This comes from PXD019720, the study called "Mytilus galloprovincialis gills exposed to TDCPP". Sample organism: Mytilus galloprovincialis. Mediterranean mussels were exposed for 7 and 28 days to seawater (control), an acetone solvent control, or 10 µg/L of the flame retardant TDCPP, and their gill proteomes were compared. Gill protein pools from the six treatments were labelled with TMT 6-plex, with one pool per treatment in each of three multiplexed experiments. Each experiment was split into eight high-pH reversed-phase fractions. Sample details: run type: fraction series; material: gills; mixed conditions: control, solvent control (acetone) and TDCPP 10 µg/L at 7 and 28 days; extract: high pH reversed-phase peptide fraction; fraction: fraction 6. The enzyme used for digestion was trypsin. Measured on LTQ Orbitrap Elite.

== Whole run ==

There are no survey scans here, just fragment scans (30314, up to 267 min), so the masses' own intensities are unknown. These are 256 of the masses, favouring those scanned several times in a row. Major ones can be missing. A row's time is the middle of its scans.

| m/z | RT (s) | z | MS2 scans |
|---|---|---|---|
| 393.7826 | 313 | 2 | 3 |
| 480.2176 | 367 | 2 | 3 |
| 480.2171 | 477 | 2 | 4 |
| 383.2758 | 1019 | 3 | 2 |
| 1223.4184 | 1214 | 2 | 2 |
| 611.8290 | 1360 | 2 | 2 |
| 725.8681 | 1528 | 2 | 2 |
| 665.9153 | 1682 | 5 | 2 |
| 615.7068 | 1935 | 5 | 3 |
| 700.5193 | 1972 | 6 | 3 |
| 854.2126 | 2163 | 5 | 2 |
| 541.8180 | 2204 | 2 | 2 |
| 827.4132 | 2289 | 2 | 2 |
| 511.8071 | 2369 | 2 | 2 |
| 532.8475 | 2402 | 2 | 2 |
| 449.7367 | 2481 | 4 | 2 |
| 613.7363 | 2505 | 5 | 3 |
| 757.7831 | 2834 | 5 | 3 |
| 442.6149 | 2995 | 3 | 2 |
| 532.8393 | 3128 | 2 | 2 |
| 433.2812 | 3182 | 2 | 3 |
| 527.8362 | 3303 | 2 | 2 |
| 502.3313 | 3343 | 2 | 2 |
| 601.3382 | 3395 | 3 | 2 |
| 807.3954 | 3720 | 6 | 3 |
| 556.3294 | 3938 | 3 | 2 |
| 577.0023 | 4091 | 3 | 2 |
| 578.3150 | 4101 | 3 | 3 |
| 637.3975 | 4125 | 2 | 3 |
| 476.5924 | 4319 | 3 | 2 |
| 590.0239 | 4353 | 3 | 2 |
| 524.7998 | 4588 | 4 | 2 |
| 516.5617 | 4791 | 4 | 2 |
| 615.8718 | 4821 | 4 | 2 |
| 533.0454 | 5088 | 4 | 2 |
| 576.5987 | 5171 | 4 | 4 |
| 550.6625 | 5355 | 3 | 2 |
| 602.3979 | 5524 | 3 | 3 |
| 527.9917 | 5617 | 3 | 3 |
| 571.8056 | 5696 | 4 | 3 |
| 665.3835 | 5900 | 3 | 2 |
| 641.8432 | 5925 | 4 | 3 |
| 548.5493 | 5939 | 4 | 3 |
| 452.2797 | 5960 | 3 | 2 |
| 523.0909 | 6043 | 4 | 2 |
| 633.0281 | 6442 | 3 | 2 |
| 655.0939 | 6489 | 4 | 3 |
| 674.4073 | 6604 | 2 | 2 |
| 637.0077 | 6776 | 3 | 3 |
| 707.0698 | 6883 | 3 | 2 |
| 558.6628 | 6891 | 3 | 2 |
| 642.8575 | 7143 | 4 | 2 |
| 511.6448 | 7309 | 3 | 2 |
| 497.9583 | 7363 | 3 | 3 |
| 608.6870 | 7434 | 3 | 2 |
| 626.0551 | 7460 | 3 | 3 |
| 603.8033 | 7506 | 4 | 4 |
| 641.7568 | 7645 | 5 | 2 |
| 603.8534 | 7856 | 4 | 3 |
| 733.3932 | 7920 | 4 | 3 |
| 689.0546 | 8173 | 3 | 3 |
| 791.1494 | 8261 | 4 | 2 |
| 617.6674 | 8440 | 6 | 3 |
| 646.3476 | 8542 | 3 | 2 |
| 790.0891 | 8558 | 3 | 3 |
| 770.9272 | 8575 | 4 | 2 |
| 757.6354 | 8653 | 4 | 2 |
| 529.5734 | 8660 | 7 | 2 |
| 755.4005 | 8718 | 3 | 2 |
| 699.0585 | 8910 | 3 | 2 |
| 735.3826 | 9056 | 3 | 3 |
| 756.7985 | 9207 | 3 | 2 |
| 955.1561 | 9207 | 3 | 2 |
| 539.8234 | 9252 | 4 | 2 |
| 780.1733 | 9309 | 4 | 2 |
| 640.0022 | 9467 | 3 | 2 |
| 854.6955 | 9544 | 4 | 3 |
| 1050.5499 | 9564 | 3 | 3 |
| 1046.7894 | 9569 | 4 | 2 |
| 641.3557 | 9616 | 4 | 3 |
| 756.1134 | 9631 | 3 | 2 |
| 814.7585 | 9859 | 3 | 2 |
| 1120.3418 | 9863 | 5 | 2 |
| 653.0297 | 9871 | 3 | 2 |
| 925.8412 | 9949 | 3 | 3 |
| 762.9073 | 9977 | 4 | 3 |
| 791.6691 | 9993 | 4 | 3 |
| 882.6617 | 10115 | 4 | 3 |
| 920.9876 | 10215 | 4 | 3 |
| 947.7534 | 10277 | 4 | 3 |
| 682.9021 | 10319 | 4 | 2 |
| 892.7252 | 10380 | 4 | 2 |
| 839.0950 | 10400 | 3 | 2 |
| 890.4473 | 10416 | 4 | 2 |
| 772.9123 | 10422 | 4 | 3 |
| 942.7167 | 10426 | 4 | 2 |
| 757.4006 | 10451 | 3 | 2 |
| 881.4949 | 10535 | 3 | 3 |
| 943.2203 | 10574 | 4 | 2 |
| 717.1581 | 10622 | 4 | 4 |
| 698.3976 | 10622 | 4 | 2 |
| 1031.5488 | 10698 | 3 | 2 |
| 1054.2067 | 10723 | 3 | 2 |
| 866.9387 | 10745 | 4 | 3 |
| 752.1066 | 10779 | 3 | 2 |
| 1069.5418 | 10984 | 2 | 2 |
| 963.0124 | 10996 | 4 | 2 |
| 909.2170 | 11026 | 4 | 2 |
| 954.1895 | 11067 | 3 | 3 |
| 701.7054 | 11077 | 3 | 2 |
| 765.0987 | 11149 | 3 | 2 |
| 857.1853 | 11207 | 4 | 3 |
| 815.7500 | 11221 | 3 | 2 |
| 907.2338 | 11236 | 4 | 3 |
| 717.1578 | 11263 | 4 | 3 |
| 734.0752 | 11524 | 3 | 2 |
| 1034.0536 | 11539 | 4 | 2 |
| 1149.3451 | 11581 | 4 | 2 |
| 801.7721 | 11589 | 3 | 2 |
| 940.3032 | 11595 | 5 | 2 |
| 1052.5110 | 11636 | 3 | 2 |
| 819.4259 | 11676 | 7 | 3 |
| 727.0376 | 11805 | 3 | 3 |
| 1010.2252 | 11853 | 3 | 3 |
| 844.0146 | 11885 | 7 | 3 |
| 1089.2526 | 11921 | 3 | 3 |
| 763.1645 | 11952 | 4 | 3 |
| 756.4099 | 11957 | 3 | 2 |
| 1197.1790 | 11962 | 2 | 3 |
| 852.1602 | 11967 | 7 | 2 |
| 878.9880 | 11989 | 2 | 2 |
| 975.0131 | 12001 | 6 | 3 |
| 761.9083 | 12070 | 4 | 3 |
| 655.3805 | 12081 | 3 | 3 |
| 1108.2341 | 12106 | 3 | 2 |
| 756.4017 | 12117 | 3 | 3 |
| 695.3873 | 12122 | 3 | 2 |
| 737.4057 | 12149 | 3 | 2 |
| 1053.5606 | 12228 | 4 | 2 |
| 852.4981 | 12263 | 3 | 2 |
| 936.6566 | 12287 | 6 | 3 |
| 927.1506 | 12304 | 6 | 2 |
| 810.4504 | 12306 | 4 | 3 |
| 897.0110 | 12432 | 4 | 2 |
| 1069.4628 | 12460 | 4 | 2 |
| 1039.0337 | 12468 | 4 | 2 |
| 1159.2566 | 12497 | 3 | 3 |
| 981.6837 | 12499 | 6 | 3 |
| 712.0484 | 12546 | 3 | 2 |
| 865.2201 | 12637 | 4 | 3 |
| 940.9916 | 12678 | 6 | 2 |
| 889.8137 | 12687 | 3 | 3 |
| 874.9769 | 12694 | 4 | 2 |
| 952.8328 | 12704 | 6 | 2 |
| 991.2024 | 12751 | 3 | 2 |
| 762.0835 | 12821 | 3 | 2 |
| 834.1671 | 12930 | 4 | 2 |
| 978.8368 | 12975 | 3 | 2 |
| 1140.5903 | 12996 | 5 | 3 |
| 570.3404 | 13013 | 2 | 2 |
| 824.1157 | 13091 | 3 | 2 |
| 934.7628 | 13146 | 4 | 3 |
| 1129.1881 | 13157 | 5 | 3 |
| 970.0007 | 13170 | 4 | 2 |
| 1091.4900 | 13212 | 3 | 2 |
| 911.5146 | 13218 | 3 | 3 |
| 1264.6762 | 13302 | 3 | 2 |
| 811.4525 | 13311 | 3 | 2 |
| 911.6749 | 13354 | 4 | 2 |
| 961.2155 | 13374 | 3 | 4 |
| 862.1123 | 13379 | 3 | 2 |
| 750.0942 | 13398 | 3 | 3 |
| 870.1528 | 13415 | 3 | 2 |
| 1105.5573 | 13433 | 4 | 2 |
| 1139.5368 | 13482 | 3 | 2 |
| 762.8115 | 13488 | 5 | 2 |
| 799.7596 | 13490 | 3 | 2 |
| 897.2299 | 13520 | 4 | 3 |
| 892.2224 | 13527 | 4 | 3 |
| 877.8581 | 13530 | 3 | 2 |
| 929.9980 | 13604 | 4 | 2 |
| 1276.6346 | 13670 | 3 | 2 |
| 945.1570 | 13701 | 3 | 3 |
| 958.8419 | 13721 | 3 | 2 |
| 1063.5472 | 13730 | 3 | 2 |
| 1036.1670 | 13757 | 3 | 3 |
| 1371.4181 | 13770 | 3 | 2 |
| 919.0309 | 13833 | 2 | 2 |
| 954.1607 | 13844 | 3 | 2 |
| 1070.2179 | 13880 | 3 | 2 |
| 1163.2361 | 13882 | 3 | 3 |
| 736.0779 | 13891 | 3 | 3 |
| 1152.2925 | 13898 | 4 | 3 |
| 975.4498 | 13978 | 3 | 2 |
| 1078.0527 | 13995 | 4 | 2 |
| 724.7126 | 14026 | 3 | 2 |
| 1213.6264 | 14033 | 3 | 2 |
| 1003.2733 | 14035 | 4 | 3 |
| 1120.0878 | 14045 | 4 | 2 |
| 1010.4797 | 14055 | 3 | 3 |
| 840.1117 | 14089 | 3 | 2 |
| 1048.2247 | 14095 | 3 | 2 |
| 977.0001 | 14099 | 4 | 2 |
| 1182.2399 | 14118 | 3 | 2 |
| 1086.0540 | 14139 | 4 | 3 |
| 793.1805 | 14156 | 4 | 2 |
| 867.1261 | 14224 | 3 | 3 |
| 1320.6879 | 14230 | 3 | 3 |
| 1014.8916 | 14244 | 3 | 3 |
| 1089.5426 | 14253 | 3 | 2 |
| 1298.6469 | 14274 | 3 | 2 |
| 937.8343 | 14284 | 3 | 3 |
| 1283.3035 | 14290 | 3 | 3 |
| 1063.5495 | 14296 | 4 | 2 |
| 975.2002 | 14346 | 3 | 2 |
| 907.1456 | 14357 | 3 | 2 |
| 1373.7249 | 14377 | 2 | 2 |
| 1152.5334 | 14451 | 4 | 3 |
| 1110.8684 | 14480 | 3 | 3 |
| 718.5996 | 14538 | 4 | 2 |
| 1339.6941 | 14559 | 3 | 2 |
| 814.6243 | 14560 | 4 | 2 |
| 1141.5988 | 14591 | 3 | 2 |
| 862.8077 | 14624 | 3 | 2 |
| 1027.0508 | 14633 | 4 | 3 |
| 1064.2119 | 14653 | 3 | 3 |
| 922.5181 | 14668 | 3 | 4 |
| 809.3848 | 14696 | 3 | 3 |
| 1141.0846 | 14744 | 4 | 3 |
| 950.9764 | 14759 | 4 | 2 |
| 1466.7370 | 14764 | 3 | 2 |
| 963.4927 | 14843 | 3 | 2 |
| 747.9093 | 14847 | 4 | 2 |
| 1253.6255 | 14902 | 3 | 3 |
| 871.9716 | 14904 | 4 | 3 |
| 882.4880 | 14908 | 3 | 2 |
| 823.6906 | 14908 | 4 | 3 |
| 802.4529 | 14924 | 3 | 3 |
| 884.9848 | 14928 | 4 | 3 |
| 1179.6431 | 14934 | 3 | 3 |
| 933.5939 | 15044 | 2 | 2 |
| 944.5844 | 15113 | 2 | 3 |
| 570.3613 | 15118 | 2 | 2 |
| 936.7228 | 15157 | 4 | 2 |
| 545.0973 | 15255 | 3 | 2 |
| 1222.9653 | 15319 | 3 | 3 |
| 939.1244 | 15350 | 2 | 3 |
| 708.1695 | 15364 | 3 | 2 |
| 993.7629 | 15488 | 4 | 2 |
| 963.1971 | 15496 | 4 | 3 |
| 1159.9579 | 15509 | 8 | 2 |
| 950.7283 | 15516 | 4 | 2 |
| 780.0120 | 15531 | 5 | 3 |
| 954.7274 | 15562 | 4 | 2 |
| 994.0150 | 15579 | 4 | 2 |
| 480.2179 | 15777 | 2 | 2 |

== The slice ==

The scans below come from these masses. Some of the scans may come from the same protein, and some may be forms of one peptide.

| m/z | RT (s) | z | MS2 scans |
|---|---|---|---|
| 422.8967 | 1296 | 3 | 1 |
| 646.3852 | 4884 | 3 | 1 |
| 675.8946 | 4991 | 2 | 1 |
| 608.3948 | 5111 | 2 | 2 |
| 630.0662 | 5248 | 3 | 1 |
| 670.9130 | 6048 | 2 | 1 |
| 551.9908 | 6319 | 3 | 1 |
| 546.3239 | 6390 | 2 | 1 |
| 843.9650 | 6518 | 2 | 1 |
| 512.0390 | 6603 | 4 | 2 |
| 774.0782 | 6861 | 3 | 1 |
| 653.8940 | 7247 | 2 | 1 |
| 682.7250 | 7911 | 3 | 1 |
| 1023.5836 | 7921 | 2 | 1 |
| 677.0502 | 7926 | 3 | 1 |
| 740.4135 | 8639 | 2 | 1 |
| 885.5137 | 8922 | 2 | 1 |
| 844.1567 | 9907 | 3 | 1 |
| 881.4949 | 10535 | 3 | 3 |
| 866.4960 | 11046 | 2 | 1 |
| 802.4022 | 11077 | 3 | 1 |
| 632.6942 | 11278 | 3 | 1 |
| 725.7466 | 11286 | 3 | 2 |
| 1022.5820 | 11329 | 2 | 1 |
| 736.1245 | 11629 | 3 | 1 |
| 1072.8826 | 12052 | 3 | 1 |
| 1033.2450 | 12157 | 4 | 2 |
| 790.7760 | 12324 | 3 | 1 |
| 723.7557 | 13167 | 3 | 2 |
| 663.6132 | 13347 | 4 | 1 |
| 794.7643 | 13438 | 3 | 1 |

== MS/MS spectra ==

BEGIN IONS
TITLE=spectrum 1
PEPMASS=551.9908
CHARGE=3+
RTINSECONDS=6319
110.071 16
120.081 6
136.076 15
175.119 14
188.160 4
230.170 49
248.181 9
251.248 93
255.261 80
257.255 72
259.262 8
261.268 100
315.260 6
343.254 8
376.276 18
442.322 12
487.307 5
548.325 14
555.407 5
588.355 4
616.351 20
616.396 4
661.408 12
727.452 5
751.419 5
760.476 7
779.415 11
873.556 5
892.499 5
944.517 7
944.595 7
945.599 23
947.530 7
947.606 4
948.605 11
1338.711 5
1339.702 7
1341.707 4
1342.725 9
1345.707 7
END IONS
Peak identities: 230.170 tag ion; 616.351 b4; 136.076 Y immonium; 175.119 y1; 779.415 b5; 487.307 b3; 751.419 a5; 892.499 b6; 588.355 a4; 616.396 y3-NH3
Likeliest peptide: [TMT6plex]-GLSEYLETK[TMT6plex]R
Confidence: 0.90
Protein: Dynein heavy chain, axonemal (MGAL_10B021049, A0A8B6GFB5)

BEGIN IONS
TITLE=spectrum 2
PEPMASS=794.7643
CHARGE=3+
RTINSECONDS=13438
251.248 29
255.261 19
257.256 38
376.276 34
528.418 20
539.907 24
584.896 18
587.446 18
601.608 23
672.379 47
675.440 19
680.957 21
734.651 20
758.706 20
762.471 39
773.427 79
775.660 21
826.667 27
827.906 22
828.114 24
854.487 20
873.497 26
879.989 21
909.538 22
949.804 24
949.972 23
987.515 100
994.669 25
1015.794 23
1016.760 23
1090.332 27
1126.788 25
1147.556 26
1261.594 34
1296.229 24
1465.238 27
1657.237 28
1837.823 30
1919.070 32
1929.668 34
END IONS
Peak identities: 987.515 b7; 773.427 b5; 672.379 b4; 762.471 y4; 376.276 y1; 1261.594 b9; 1147.556 b8; 909.538 y5; 854.487 b6-H2O; 675.440 y3
Likeliest peptide: [TMT6plex]-EVVDTVDC[Carbamidomethyl]NLVFSWLK[TMT6plex]
Confidence: 0.99
Protein: Dynein heavy chain, axonemal (MGAL_10B021049, A0A8B6GFB5)

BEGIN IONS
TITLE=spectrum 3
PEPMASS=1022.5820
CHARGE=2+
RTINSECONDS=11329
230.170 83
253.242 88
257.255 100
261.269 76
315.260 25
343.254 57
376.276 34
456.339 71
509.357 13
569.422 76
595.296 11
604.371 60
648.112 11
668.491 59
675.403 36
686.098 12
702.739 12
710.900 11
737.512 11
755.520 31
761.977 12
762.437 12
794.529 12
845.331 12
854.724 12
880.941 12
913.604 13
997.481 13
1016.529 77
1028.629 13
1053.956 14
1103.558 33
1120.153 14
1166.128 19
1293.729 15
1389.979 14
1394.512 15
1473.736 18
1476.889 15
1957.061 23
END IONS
Peak identities: 230.170 tag ion; 1016.529 y7; 569.422 b3; 456.339 b2; 604.371 y3; 668.491 b4; 343.254 b1; 675.403 y4; 376.276 y1; 1103.558 y8; 755.520 b5; 315.260 a1; 1028.629 b7; 737.512 b5-H2O
Likeliest peptide: [TMT6plex]-IILVSWSPDEAPMK[TMT6plex]
Confidence: 0.99
Protein: Cofilin (MGAL_10B014486, A0A8B6CVU1)

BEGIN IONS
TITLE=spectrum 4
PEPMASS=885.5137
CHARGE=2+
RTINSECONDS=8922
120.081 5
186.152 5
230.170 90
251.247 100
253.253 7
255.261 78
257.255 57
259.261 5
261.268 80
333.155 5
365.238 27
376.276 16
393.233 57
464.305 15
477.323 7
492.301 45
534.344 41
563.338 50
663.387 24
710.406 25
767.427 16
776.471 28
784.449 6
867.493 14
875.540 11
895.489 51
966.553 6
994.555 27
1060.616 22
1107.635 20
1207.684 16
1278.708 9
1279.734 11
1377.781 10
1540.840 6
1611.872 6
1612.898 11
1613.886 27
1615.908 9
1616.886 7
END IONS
Peak identities: 230.170 tag ion; 393.233 b1; 895.489 b6; 563.338 b3; 492.301 b2; 534.344 y3; 776.471 y5; 365.238 a1; 994.555 b7; 710.406 b4; 663.387 y4; 1060.616 y8; 1107.635 b8; 1207.684 y9; 767.427 b5; 376.276 y1; 464.305 a2; 867.493 a6; 875.540 y6; 1377.781 y11; 477.323 y2; 333.155 int(FGQ); 120.081 F immonium
Likeliest peptide: [TMT6plex]-YVAFGQVIEGTK[TMT6plex]
Confidence: 0.99
Protein: Peptidyl-prolyl cis-trans isomerase-like 6 (MGAL_10B087508, A0A8B6E5K7)

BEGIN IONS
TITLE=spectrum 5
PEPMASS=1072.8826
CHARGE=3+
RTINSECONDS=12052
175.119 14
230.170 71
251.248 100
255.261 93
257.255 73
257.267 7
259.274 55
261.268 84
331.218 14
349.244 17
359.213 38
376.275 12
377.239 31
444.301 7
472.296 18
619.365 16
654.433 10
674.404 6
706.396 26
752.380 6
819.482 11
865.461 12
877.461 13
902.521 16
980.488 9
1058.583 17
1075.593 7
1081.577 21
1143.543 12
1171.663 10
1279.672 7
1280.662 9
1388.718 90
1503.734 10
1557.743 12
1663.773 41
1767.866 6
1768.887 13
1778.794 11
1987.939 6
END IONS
Peak identities: 1388.718 y13; 230.170 tag ion; 1663.773 y15; 359.213 b1; 706.396 b4; 1081.577 b7; 472.296 b2; 1058.583 y10; 619.365 b3; 175.119 y1; 331.218 a1; 1778.794 y16; 819.482 b5; 654.433 y6; 1171.663 y11; 1503.734 y14; 444.301 a2; 752.380 y14++
Likeliest peptide: [TMT6plex]-EIFSLFDK[TMT6plex]DC[Carbamidomethyl]DGC[Carbamidomethyl]ISTSELGPVLR
Confidence: 0.99
Protein: Calmodulin (MGAL_10B060266, A0A8B6C2H4)

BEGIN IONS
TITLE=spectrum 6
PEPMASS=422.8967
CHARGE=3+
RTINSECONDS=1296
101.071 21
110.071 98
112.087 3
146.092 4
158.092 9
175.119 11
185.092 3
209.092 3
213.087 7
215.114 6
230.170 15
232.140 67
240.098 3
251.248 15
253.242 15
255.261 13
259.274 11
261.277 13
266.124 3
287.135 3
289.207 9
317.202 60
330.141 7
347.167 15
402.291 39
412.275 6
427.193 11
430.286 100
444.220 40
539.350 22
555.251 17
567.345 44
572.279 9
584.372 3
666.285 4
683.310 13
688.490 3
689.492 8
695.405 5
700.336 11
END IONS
Peak identities: 430.286 b2; 110.071 H immonium; 232.140 y2; 317.202 b1; 567.345 b3; 444.220 y4; 402.291 a2; 539.350 a3; 101.071 Q immonium; 555.251 y5-NH3; 347.167 y3; 230.170 tag ion; 683.310 y6-NH3; 175.119 y1; 700.336 y6; 427.193 y4-NH3; 158.092 y1-NH3; 289.207 a1; 572.279 y5; 330.141 y3-NH3; 213.087 int(PD); 215.114 y2-NH3; 412.275 b2-H2O; 695.405 b4; 112.087 R-NH3 immonium; 185.092 int(PD-CO); 266.124 int(HQ)
Likeliest peptide: [TMT6plex]-SLHQQPDGR
Confidence: 0.99
Protein: RIB43A-like with coiled-coils protein 2 (MGAL_10B031858, A0A8B6FBZ7)

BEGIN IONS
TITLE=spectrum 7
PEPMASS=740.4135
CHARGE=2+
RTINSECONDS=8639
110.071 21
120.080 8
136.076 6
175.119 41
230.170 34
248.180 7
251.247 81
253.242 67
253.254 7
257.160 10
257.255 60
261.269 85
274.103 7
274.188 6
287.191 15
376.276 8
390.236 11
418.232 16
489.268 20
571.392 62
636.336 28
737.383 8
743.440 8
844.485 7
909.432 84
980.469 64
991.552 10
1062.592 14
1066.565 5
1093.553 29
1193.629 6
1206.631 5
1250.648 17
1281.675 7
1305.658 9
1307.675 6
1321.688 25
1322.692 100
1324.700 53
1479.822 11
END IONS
Peak identities: 909.432 b7; 980.469 b8; 571.392 y5; 175.119 y1; 230.170 tag ion; 1093.553 b9; 636.336 b4; 489.268 b3; 418.232 b2; 287.191 b1; 1062.592 y10; 390.236 a2; 1479.822 p; 257.160 y2-NH3; 991.552 y9; 743.440 y7; 737.383 b5; 120.080 F immonium; 844.485 y8; 274.103 int(TGD); 274.188 y2; 1193.629 y11; 1206.631 b10
Likeliest peptide: [TMT6plex]-GMAFTGDAILVR
Confidence: 0.99
Protein: Persulfide dioxygenase ETHE1, mitochondrial (MGAL_10B028563, A0A8B6D2Y8)

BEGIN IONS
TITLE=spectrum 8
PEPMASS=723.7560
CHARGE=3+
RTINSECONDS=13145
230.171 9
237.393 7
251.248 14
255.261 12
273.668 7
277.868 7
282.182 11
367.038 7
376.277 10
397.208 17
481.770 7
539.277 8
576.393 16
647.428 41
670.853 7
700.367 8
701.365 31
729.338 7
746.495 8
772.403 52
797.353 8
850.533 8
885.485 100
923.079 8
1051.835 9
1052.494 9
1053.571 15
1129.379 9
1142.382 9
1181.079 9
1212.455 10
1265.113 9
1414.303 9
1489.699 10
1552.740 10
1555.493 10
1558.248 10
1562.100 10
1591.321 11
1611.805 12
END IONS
Peak identities: 885.485 b6; 772.403 b5; 647.428 y4; 701.365 b4; 397.208 int(PALD); 576.393 y3; 1053.571 b8; 282.182 int(ALP); 376.277 y1; 230.171 tag ion; 746.495 y5
Likeliest peptide: [TMT6plex]-DLNEALPALDAAVASLK[TMT6plex]
Confidence: 0.99
Protein: Dynein heavy chain, axonemal (MGAL_10B021049, A0A8B6GFB5)

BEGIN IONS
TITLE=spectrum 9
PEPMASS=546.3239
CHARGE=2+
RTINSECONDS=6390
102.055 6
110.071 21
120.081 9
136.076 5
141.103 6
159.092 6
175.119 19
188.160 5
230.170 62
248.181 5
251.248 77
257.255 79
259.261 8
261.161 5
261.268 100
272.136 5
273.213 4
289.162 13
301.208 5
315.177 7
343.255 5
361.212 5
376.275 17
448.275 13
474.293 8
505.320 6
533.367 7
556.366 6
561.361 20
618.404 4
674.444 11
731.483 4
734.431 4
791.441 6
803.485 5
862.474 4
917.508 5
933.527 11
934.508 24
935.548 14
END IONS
Peak identities: 230.170 tag ion; 561.361 b3; 175.119 y1; 289.162 y2; 448.275 b2; 674.444 b4; 120.081 F immonium; 533.367 a3; 791.441 y6; 102.055 E immonium; 803.485 b5; 272.136 y2-NH3; 301.208 b1; 273.213 a1
Likeliest peptide: [TMT6plex]-AFILENR
Confidence: 0.99
Protein: Integrin alpha FG-GAP repeat containing protein 1 (MGAL_10B053781, A0A8B6ETJ4)

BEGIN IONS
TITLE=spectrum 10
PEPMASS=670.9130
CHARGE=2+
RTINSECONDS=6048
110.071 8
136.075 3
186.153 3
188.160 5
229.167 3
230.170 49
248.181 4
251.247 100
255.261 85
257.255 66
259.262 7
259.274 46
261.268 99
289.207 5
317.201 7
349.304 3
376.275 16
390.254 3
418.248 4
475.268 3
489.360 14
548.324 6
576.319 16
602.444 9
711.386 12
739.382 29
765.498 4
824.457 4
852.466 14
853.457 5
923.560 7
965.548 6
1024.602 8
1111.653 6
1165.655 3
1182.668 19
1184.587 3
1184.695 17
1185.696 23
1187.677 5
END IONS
Peak identities: 230.170 tag ion; 739.382 b5; 576.319 b4; 376.275 y1; 852.466 b6; 489.360 y2; 711.386 a5; 602.444 y3; 317.201 b1; 548.324 a4; 965.548 b7; 289.207 a1; 765.498 y4; 418.248 b2; 475.268 b3; 390.254 a2; 136.075 Y immonium
Likeliest peptide: [TMT6plex]-STGTYILK[TMT6plex]
Confidence: 0.99
Protein: Dynein heavy chain, axonemal (MGAL_10B021049, A0A8B6GFB5)

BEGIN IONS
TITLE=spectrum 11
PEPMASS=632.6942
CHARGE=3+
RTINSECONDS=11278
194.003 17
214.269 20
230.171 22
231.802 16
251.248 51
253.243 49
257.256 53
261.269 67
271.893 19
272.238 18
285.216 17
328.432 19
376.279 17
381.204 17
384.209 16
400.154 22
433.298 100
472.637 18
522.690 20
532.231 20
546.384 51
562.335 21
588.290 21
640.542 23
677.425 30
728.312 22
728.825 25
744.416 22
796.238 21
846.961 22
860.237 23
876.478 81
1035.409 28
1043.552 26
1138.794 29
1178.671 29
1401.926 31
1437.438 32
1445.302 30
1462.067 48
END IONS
Peak identities: 433.298 y2; 876.478 b5; 546.384 y3; 677.425 y4; 230.171 tag ion; 744.416 b4-NH3; 376.279 y1
Likeliest peptide: [TMT6plex]-RFLDDIETMIGK[TMT6plex]
Confidence: 0.90
Protein: Transporter (MGAL_10B083936, A0A8B6D558)

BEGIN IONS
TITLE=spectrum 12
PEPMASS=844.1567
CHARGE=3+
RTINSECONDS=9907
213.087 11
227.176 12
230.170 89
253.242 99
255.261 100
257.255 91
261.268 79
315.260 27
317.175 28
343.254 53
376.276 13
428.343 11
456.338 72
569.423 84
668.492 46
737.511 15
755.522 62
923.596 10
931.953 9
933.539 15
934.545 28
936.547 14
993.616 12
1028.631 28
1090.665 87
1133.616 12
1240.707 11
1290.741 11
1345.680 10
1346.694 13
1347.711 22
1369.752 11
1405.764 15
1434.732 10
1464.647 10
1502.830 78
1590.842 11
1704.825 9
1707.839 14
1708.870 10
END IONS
Compared with scan 3, this peptide measures about 486.30 Da heavier. Shared peaks include scan 3's b1, b2, b3, b4, b5, b7 and y1. Shifted by that mass: scan 3's y3 to 1090.665 (y5 here), y7 to 1502.830 (y9 here).
Peak identities: 230.170 tag ion; 1090.665 y5; 569.423 b3; 1502.830 y9; 456.338 b2; 755.522 b5; 343.254 b1; 668.492 b4; 1028.631 b7; 315.260 a1; 1405.764 y8; 737.511 b5-H2O; 376.276 y1; 227.176 int(IL); 993.616 y4; 213.087 int(PD); 428.343 a2; 1240.707 b9; 1290.741 y7; 1369.752 b10; 923.596 b6-H2O
Likeliest peptide: [TMT6plex]-IILVSWSPDEAPMK[TMT6plex]EK[TMT6plex]
Confidence: 0.99
Protein: Cofilin (MGAL_10B014486, A0A8B6CVU1)

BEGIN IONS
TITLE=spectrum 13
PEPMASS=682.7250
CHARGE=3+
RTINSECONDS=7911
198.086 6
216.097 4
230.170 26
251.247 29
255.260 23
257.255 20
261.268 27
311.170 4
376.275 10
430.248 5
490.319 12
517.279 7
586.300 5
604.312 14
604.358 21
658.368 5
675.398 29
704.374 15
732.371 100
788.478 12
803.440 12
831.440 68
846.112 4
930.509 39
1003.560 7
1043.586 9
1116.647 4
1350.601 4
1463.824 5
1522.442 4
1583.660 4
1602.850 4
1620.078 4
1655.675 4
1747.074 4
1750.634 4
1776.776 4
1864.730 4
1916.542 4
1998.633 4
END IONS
Peak identities: 732.371 b5; 831.440 b6; 930.509 b7; 675.398 y4; 230.170 tag ion; 604.358 y3; 704.374 a5; 604.312 b4; 788.478 y5; 803.440 a6; 490.319 y2; 376.275 y1; 1043.586 b8; 1003.560 y7; 517.279 b3; 198.086 int(SQ-H2O); 658.368 y4-NH3; 430.248 b2; 586.300 b4-H2O; 216.097 int(SQ); 1116.647 y8
Likeliest peptide: [TMT6plex]-AESSQVVLNTLANNK[TMT6plex]
Confidence: 0.99
Protein: Galectin (MGAL_10B059578, A0A8B6BXH8)

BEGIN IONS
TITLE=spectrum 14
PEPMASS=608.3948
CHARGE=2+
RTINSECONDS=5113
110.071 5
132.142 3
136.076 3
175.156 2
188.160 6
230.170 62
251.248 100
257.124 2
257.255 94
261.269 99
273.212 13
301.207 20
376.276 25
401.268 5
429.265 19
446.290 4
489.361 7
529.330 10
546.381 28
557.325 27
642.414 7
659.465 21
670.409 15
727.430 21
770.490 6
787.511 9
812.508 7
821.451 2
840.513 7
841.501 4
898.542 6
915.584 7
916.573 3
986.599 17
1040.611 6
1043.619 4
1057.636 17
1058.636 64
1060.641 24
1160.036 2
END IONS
Peak identities: 230.170 tag ion; 546.381 y3; 557.325 b3; 376.276 y1; 659.465 y4; 727.430 b5; 301.207 b1; 429.265 b2; 670.409 b4; 273.212 a1; 529.330 a3; 642.414 a4; 840.513 b6; 489.361 y2; 915.584 y6; 770.490 y5-NH3; 401.268 a2
Likeliest peptide: [TMT6plex]-AQQLGIK[TMT6plex]
Confidence: 0.99
Protein: Long-chain-fatty-acid--CoA ligase (MGAL_10B018154, A0A8B6BMF4)

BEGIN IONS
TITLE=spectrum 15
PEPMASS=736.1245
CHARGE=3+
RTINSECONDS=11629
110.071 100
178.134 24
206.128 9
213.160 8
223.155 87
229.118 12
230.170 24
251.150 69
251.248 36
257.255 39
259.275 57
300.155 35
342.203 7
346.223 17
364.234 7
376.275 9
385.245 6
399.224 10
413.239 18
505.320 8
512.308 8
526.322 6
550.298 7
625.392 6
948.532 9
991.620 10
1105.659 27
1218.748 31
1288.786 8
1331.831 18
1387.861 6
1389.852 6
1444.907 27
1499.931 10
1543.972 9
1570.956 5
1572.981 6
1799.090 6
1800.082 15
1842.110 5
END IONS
Peak identities: 110.071 H immonium; 223.155 a2; 251.150 b2; 300.155 int(LDA); 1218.748 y6; 1105.659 y5; 1444.907 y8; 230.170 tag ion; 1331.831 y7; 413.239 int(LLDA); 346.223 b3-H2O; 229.118 int(LD); 991.620 y4; 399.224 int(DALV); 1543.972 y9; 376.275 y1; 213.160 int(LV); 505.320 y2; 342.203 int(LLD); 550.298 b5; 364.234 b3; 1572.981 b12
Likeliest peptide: HLLDALVLLINK[TMT6plex]EEK[TMT6plex]
Confidence: 0.99
Protein: Cofilin (MGAL_10B014486, A0A8B6CVU1)

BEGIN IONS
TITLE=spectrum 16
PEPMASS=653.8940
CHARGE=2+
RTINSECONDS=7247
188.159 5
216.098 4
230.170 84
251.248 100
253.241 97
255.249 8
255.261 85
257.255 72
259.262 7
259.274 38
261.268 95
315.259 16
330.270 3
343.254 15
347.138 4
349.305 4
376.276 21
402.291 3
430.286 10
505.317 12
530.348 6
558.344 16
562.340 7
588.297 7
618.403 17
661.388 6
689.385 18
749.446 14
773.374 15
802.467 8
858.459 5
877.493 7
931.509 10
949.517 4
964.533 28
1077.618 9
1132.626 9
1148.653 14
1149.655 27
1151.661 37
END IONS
Peak identities: 230.170 tag ion; 964.533 y6; 376.276 y1; 689.385 b4; 618.403 y3; 315.259 a1; 558.344 b3; 343.254 b1; 749.446 y4; 505.317 y2; 931.509 b6; 430.286 b2; 802.467 b5; 877.493 y5; 661.388 a4; 530.348 a3; 347.138 int(SQM); 402.291 a2
Likeliest peptide: [TMT6plex]-ISQMLEK[TMT6plex]
Confidence: 0.99
Protein: RIB43A-like with coiled-coils protein 2 (MGAL_10B031858, A0A8B6FBZ7)

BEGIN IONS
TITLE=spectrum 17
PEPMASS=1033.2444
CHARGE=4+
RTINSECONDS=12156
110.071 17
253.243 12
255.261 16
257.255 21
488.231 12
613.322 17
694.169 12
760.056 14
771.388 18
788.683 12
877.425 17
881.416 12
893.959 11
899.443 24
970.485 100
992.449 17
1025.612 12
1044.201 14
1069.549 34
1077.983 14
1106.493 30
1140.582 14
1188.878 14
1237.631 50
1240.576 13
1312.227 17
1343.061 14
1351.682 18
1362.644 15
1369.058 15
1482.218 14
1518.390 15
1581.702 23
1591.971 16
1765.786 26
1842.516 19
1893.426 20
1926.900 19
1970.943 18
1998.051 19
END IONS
Peak identities: 970.485 y9; 1237.631 y12; 1069.549 y10; 1106.493 b7; 1765.786 b13; 899.443 y8; 1351.682 y13; 771.388 y7; 110.071 H immonium; 613.322 y5; 992.449 b6; 877.425 b5; 1140.582 y11
Likeliest peptide: [TMT6plex]-QQEFDDNMTEIANHIFGDTLTENPAVAQSAFGPHR
Confidence: 0.90
Protein: RIB43A-like with coiled-coils protein 2 (MGAL_10B031858, A0A8B6FBZ7)

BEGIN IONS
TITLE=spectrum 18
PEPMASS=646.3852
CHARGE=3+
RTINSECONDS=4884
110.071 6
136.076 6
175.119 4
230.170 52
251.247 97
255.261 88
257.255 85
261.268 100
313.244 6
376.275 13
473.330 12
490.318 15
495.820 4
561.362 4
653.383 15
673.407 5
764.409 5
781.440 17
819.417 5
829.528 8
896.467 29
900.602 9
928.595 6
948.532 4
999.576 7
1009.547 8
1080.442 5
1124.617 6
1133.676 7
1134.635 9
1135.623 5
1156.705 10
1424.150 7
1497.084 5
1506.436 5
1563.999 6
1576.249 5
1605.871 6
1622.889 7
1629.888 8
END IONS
Peak identities: 230.170 tag ion; 896.467 y5; 781.440 y4; 490.318 y2; 653.383 y3; 376.275 y1; 1156.705 b6; 900.602 a4; 829.528 b3; 1009.547 y6; 928.595 b4; 136.076 Y immonium; 764.409 y4-NH3
Likeliest peptide: [TMT6plex]-K[TMT6plex]QNVIDQYNK[TMT6plex]
Confidence: 0.99
Protein: Coiled-coil domain-containing protein 40 (MGAL_10B003440, A0A8B6EYH3)

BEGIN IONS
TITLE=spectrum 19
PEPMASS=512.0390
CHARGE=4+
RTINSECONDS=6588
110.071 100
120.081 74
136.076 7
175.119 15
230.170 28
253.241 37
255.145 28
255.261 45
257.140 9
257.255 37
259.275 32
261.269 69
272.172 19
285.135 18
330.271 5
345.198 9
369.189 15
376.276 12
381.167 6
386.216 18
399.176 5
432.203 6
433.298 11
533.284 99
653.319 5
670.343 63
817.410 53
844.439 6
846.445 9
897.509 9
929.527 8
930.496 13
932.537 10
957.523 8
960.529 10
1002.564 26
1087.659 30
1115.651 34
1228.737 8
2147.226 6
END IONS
Peak identities: 110.071 H immonium; 533.284 y4; 120.081 F immonium; 670.343 y5; 817.410 y6; 1115.651 b6; 1087.659 a6; 230.170 tag ion; 255.145 y2-NH3; 1002.564 b5; 272.172 y2; 285.135 int(FH); 386.216 y3; 369.189 y3-NH3; 175.119 y1; 930.496 y7; 345.198 b1; 257.140 int(FH-CO); 1228.737 b7; 432.203 int(FHF); 653.319 y5-NH3; 399.176 int(HFN)
Likeliest peptide: [TMT6plex]-DQK[TMT6plex]DGIIFHFNPR
Confidence: 0.99
Protein: Galectin (MGAL_10B059578, A0A8B6BXH8)

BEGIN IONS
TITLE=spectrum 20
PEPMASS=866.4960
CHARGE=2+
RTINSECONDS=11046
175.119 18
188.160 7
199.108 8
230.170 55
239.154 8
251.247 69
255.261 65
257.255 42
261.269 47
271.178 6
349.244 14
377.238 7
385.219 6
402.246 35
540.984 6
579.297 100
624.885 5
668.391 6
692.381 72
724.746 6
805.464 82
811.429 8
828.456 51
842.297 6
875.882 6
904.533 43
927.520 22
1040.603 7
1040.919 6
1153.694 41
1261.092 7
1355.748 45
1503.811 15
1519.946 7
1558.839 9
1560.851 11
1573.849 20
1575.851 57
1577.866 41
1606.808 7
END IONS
Peak identities: 579.297 b3; 805.464 b5; 692.381 b4; 230.170 tag ion; 828.456 y7; 1355.748 y12; 904.533 b6; 1153.694 y10; 402.246 y3; 927.520 y8; 175.119 y1; 349.244 a1; 811.429 y7-NH3; 199.108 int(PT); 1040.603 y9; 377.238 b1; 271.178 y2-NH3; 385.219 y3-NH3
Likeliest peptide: [TMT6plex]-FSDIIVPTIDNIR
Confidence: 0.99
Protein: Dynein heavy chain, axonemal (MGAL_10B021049, A0A8B6GFB5)

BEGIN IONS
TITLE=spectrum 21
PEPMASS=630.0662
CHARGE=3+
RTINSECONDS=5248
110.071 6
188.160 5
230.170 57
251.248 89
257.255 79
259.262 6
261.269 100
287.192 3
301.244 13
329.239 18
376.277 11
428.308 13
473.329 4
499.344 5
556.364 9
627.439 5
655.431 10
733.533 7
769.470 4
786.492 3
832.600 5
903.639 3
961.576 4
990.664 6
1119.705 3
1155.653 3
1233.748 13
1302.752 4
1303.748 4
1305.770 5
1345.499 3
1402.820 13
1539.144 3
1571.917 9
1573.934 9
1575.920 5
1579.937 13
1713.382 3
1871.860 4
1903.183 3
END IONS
Peak identities: 230.170 tag ion; 329.239 b1; 1233.748 y7; 428.308 b2; 301.244 a1; 376.277 y1; 655.431 b5; 556.364 b4; 733.533 y2; 990.664 y5; 832.600 y3; 499.344 b3; 627.439 a5; 769.470 b6; 1155.653 b10; 903.639 y4; 1119.705 y6
Likeliest peptide: [TMT6plex]-VVAGVNESAVK[TMT6plex]K[TMT6plex]
Confidence: 0.99
Protein: Long-chain-fatty-acid--CoA ligase (MGAL_10B018154, A0A8B6BMF4)

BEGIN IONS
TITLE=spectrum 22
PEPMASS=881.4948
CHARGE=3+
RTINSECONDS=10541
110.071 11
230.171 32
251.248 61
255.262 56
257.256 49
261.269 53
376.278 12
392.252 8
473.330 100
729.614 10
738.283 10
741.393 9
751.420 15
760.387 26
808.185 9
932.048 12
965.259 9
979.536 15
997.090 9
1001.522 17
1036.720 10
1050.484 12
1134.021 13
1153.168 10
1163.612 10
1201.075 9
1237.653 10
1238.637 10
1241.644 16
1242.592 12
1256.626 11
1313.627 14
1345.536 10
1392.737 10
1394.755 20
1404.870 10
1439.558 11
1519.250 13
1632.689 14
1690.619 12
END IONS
Peak identities: 473.330 y2; 230.171 tag ion; 1394.755 b7; 751.420 y4; 979.536 y6; 376.278 y1
Likeliest peptide: [TMT6plex]-IK[TMT6plex]YEWTDVGILDYDPK[TMT6plex]
Confidence: 0.90
Protein: Dynein heavy chain, axonemal (MGAL_10B021049, A0A8B6GFB5)

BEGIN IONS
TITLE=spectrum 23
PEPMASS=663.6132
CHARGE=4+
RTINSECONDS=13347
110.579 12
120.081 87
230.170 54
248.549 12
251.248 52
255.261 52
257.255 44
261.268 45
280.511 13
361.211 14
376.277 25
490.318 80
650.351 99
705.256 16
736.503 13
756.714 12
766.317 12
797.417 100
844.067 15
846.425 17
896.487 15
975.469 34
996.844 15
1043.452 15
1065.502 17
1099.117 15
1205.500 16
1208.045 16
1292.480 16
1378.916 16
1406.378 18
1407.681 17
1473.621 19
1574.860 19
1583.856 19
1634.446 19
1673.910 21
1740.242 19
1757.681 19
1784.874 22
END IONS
Peak identities: 797.417 y4; 650.351 y3; 120.081 F immonium; 490.318 y2; 230.170 tag ion; 975.469 b6; 376.277 y1; 846.425 b5; 896.487 y5; 361.211 b1
Likeliest peptide: [TMT6plex]-MLQEDELRDAVLLVFC[Carbamidomethyl]NK[TMT6plex]
Confidence: 0.90
Protein: ADP-ribosylation factor (MGAL_10B071477, A0A8B6D2T4)

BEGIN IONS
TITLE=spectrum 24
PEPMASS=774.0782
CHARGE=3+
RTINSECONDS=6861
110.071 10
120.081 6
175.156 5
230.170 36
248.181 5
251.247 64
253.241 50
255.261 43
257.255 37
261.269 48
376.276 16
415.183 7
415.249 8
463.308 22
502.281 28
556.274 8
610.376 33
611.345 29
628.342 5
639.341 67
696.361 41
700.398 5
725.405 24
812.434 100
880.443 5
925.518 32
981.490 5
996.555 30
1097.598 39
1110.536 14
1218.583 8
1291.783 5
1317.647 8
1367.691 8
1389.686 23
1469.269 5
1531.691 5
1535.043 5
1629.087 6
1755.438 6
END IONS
Peak identities: 812.434 y5; 639.341 b4; 696.361 b5; 1097.598 y8; 230.170 tag ion; 610.376 y3; 925.518 y6; 996.555 y7; 611.345 a4; 502.281 b3; 725.405 y4; 463.308 y2; 376.276 y1; 1110.536 b9; 110.071 H immonium; 415.249 b2; 415.183 int(PSTE); 120.081 F immonium; 981.490 b8; 880.443 b7
Likeliest peptide: [TMT6plex]-GQSHGPSTEITAISDFSK[TMT6plex]
Confidence: 0.99
Protein: Dynein heavy chain, axonemal (MGAL_10B021049, A0A8B6GFB5)

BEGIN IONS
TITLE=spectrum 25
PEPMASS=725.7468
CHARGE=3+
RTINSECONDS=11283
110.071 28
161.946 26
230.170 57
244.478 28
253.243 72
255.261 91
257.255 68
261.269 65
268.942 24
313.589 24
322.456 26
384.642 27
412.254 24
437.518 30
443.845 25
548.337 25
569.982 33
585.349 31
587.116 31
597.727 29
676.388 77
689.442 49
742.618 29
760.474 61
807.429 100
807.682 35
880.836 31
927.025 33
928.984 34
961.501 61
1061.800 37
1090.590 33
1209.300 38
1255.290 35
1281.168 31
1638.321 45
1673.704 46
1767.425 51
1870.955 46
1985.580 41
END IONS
Peak identities: 807.429 b5; 676.388 b4; 961.501 b7; 760.474 y5; 230.170 tag ion; 689.442 y4
Likeliest peptide: [TMT6plex]-VFAEMPGVQQVAAEIK[TMT6plex]
Confidence: 0.90
Protein: Dynein heavy chain, axonemal (MGAL_10B021049, A0A8B6GFB5)

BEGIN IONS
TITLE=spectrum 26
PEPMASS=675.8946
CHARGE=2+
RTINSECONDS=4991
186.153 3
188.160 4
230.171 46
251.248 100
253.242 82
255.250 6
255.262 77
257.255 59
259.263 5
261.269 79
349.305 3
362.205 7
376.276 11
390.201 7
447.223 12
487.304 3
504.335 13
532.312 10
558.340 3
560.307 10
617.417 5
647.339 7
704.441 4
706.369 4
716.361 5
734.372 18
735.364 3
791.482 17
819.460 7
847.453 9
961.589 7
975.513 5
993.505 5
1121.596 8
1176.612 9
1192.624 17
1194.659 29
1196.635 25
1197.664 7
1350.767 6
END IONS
Peak identities: 230.171 tag ion; 734.372 b5; 791.482 y5; 504.335 y2; 447.223 b2; 376.276 y1; 560.307 b3; 532.312 a3; 847.453 b6; 362.205 a1; 647.339 b4; 961.589 y7; 819.460 a6; 390.201 b1; 617.417 y3; 716.361 b5-H2O; 975.513 b7; 487.304 y2-NH3
Likeliest peptide: [TMT6plex]-C[Carbamidomethyl]GISSIQK[TMT6plex]
Confidence: 0.99
Protein: RIB43A-like with coiled-coils protein 2 (MGAL_10B031858, A0A8B6FBZ7)

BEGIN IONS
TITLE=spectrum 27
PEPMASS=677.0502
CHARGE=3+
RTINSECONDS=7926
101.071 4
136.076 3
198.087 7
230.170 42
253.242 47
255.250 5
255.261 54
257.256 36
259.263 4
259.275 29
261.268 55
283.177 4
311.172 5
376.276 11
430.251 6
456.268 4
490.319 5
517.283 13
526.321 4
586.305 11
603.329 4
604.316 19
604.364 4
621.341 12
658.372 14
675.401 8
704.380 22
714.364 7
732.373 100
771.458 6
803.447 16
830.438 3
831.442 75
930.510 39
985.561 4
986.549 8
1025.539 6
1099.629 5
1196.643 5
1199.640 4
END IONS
Peak identities: no assignments
Likeliest peptide: not identified

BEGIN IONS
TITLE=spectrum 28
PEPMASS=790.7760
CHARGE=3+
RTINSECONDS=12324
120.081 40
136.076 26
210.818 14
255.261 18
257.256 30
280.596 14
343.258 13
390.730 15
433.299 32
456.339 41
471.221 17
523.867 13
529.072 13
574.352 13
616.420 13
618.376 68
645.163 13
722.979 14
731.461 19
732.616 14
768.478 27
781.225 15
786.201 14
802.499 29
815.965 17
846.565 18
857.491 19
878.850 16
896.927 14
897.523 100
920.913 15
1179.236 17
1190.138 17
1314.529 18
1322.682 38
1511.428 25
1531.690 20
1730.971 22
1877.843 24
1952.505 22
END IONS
Peak identities: 897.523 b6; 618.376 y4; 456.339 b2; 120.081 F immonium; 1322.682 b9; 433.299 y2; 802.499 y6; 768.478 b5; 136.076 Y immonium; 731.461 y5; 343.258 b1
Likeliest peptide: [TMT6plex]-ILPSQEYFDFVAIGQGK[TMT6plex]
Confidence: 0.99
Protein: Transporter (MGAL_10B083936, A0A8B6D558)

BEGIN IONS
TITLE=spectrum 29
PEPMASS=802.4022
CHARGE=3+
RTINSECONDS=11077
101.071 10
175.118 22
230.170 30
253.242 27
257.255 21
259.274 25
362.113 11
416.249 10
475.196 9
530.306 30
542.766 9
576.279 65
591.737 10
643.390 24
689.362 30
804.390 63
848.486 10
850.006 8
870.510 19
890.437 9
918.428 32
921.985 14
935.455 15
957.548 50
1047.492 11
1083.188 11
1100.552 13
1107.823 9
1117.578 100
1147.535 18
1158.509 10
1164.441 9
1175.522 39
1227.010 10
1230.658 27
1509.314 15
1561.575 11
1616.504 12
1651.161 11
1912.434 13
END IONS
Peak identities: 1117.578 y9; 576.279 b2; 804.390 b4; 957.548 y8; 1175.522 b7; 918.428 b5; 689.362 b3; 230.170 tag ion; 530.306 y4; 1230.658 y10; 643.390 y5; 175.118 y1; 870.510 y7; 1147.535 a7; 1100.552 y9-NH3; 362.113 int(C[Carbamidomethyl]SN); 1158.509 b7-NH3; 416.249 b1; 101.071 Q immonium; 890.437 a5; 475.196 int(IC[Carbamidomethyl]SN)
Likeliest peptide: [TMT6plex]-WC[Carbamidomethyl]LDNQEIC[Carbamidomethyl]SNLIQNLR
Confidence: 0.99
Protein: Uncharacterized protein (MGAL_10B026681, A0A8B6C366)

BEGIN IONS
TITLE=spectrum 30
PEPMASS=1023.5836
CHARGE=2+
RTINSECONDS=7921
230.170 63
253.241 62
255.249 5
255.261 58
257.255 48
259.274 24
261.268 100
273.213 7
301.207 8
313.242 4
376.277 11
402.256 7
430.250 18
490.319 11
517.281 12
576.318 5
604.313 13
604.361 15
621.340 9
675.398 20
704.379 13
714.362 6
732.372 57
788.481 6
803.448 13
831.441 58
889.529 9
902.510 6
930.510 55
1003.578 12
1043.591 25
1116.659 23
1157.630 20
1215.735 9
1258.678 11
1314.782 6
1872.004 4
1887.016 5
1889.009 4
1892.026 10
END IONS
The same neutral mass as scan 13, at another charge and at about the same time. Recurring here: that scan's b8, y1, y2, y3, y4, y5, y7 and y8.
Peak identities: 230.170 tag ion; 831.441 b6; 732.372 b5; 930.510 b7; 1043.591 b8; 1116.659 y8; 1157.630 b9; 675.398 y4; 430.250 b2; 604.361 y3; 604.313 b4; 704.379 a5; 803.448 a6; 517.281 b3; 1003.578 y7; 1258.678 b10; 490.319 y2; 376.277 y1; 889.529 y6; 1215.735 y9; 301.207 b1; 273.213 a1; 402.256 a2; 714.362 b5-H2O; 1314.782 y10; 788.481 y5; 902.510 a7; 576.318 a4
Likeliest peptide: [TMT6plex]-AESSQVVLNTLANNK[TMT6plex]
Confidence: 0.99
Protein: Galectin (MGAL_10B059578, A0A8B6BXH8)

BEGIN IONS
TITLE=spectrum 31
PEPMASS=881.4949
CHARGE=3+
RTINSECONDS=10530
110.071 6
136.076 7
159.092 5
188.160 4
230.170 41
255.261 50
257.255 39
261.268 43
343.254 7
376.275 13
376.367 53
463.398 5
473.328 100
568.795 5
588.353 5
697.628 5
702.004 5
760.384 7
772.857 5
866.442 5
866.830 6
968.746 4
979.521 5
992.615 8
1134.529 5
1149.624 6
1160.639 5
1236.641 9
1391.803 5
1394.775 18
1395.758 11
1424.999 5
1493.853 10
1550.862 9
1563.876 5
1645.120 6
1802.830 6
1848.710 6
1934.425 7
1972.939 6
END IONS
Same precursor as scan 22 and at about the same time. The peaks in common include scan 22's b7, y1, y2 and y6.
Peak identities: 473.328 y2; 230.170 tag ion; 1394.775 b7; 376.275 y1; 1493.853 b8; 1550.862 b9; 992.615 b4; 343.254 b1; 136.076 Y immonium; 1149.624 y8; 588.353 y3; 979.521 y6; 866.442 y5; 159.092 W immonium
Likeliest peptide: [TMT6plex]-IK[TMT6plex]YEWTDVGILDYDPK[TMT6plex]
Confidence: 0.99
Protein: Dynein heavy chain, axonemal (MGAL_10B021049, A0A8B6GFB5)

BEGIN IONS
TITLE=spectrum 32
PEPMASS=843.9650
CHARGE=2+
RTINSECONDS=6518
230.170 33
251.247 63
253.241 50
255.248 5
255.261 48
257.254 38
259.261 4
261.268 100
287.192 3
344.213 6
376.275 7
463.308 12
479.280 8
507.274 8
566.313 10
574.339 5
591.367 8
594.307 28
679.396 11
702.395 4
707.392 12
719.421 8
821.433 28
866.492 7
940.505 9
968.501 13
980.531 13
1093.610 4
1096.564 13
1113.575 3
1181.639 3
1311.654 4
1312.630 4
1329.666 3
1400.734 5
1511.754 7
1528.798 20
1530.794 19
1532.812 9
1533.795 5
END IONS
Peak identities: 230.170 tag ion; 594.307 b4; 821.433 b6; 980.531 y6; 1096.564 b8; 968.501 b7; 463.308 y2; 707.392 b5; 679.396 a5; 566.313 a4; 940.505 a7; 507.274 b3; 591.367 y3; 719.421 y4; 479.280 a3; 866.492 y5; 376.275 y1; 344.213 b2; 1400.734 y10; 574.339 y3-NH3; 702.395 y4-NH3; 1311.654 b10; 1093.610 y7; 287.192 b1
Likeliest peptide: [TMT6plex]-GGYSINFQQSK[TMT6plex]
Confidence: 0.99
Protein: Galectin (MGAL_10B059578, A0A8B6BXH8)

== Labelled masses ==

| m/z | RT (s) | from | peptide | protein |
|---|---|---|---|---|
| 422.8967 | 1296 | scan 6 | [TMT6plex]-SLHQQPDGR | RIB43A-like with coiled-coils protein 2 (A0A8B6FBZ7) |
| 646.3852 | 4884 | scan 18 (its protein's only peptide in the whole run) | [TMT6plex]-K[TMT6plex]QNVIDQYNK[TMT6plex] | Coiled-coil domain-containing protein 40 (A0A8B6EYH3) (rests on one peptide) |
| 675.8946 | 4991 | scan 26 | [TMT6plex]-C[Carbamidomethyl]GISSIQK[TMT6plex] | RIB43A-like with coiled-coils protein 2 (A0A8B6FBZ7) |
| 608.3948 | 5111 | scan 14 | [TMT6plex]-AQQLGIK[TMT6plex] | Long-chain-fatty-acid--CoA ligase (A0A8B6BMF4) |
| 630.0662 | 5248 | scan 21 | [TMT6plex]-VVAGVNESAVK[TMT6plex]K[TMT6plex] | Long-chain-fatty-acid--CoA ligase (A0A8B6BMF4) |
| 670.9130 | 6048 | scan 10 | [TMT6plex]-STGTYILK[TMT6plex] | Dynein heavy chain, axonemal (A0A8B6GFB5) |
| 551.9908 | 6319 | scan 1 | [TMT6plex]-GLSEYLETK[TMT6plex]R | Dynein heavy chain, axonemal (A0A8B6GFB5) |
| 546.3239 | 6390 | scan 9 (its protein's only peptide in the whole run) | [TMT6plex]-AFILENR | Integrin alpha FG-GAP repeat containing protein 1 (A0A8B6ETJ4) (rests on one peptide) |
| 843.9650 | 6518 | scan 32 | [TMT6plex]-GGYSINFQQSK[TMT6plex] | Galectin (A0A8B6BXH8) |
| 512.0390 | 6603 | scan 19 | [TMT6plex]-DQK[TMT6plex]DGIIFHFNPR | Galectin (A0A8B6BXH8) |
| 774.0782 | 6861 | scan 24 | [TMT6plex]-GQSHGPSTEITAISDFSK[TMT6plex] | Dynein heavy chain, axonemal (A0A8B6GFB5) |
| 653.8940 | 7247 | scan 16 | [TMT6plex]-ISQMLEK[TMT6plex] | RIB43A-like with coiled-coils protein 2 (A0A8B6FBZ7) |
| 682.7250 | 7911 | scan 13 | [TMT6plex]-AESSQVVLNTLANNK[TMT6plex] | Galectin (A0A8B6BXH8) |
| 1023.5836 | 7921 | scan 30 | [TMT6plex]-AESSQVVLNTLANNK[TMT6plex] | Galectin (A0A8B6BXH8) |
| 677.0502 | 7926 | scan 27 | unknown | - |
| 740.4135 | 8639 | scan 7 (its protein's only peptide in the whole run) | [TMT6plex]-GMAFTGDAILVR | Persulfide dioxygenase ETHE1, mitochondrial (A0A8B6D2Y8) (rests on one peptide) |
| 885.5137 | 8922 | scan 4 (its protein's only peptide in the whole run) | [TMT6plex]-YVAFGQVIEGTK[TMT6plex] | Peptidyl-prolyl cis-trans isomerase-like 6 (A0A8B6E5K7) (rests on one peptide) |
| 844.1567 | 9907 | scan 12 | [TMT6plex]-IILVSWSPDEAPMK[TMT6plex]EK[TMT6plex] | Cofilin (A0A8B6CVU1) |
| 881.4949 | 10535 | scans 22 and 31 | [TMT6plex]-IK[TMT6plex]YEWTDVGILDYDPK[TMT6plex] | Dynein heavy chain, axonemal (A0A8B6GFB5) |
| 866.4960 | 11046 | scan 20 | [TMT6plex]-FSDIIVPTIDNIR | Dynein heavy chain, axonemal (A0A8B6GFB5) |
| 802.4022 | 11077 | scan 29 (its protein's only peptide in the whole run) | [TMT6plex]-WC[Carbamidomethyl]LDNQEIC[Carbamidomethyl]SNLIQNLR | Uncharacterized protein (A0A8B6C366) (rests on one peptide) |
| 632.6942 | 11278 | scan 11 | [TMT6plex]-RFLDDIETMIGK[TMT6plex] | Transporter (A0A8B6D558) |
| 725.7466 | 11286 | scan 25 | [TMT6plex]-VFAEMPGVQQVAAEIK[TMT6plex] | Dynein heavy chain, axonemal (A0A8B6GFB5) |
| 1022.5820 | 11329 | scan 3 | [TMT6plex]-IILVSWSPDEAPMK[TMT6plex] | Cofilin (A0A8B6CVU1) |
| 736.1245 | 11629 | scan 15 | HLLDALVLLINK[TMT6plex]EEK[TMT6plex] | Cofilin (A0A8B6CVU1) |
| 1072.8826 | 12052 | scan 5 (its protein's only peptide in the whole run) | [TMT6plex]-EIFSLFDK[TMT6plex]DC[Carbamidomethyl]DGC[Carbamidomethyl]ISTSELGPVLR | Calmodulin (A0A8B6C2H4) (rests on one peptide) |
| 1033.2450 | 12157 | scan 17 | [TMT6plex]-QQEFDDNMTEIANHIFGDTLTENPAVAQSAFGPHR | RIB43A-like with coiled-coils protein 2 (A0A8B6FBZ7) |
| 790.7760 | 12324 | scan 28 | [TMT6plex]-ILPSQEYFDFVAIGQGK[TMT6plex] | Transporter (A0A8B6D558) |
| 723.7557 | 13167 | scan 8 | [TMT6plex]-DLNEALPALDAAVASLK[TMT6plex] | Dynein heavy chain, axonemal (A0A8B6GFB5) |
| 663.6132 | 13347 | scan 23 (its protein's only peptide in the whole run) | [TMT6plex]-MLQEDELRDAVLLVFC[Carbamidomethyl]NK[TMT6plex] | ADP-ribosylation factor (A0A8B6D2T4) (rests on one peptide) |
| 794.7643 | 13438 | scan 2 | [TMT6plex]-EVVDTVDC[Carbamidomethyl]NLVFSWLK[TMT6plex] | Dynein heavy chain, axonemal (A0A8B6GFB5) |

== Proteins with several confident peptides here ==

- Scans 1, 2, 8, 10, 20, 22, 24, 25 and 31: 8 peptides of Dynein heavy chain, axonemal (MGAL_10B021049, A0A8B6GFB5). These scans cover residues 97-114, 242-257, 1015-1030, 1126-1133, 1258-1267, 2002-2017, 2162-2174 and 2864-2880 of its 3088 residues.
- Scans 3, 12 and 15: 3 peptides of Cofilin (MGAL_10B014486, A0A8B6CVU1). These scans cover residues 28-42 and 90-105 of its 146 residues.
- Scans 6, 16, 17 and 26: 4 peptides of RIB43A-like with coiled-coils protein 2 (MGAL_10B031858, A0A8B6FBZ7). These scans cover residues 76-82, 100-108, 134-141 and 234-268 of its 379 residues.
- Scans 11 and 28: 2 peptides of Transporter (MGAL_10B083936, A0A8B6D558). These scans cover residues 226-242 and 519-530 of its 689 residues.
- Scans 13, 19, 30 and 32: 3 peptides of Galectin (MGAL_10B059578, A0A8B6BXH8). These scans cover residues 37-75 of its 145 residues.
- Scans 14 and 21: 2 peptides of Long-chain-fatty-acid--CoA ligase (MGAL_10B018154, A0A8B6BMF4). These scans cover residues 221-227 and 361-372 of its 625 residues.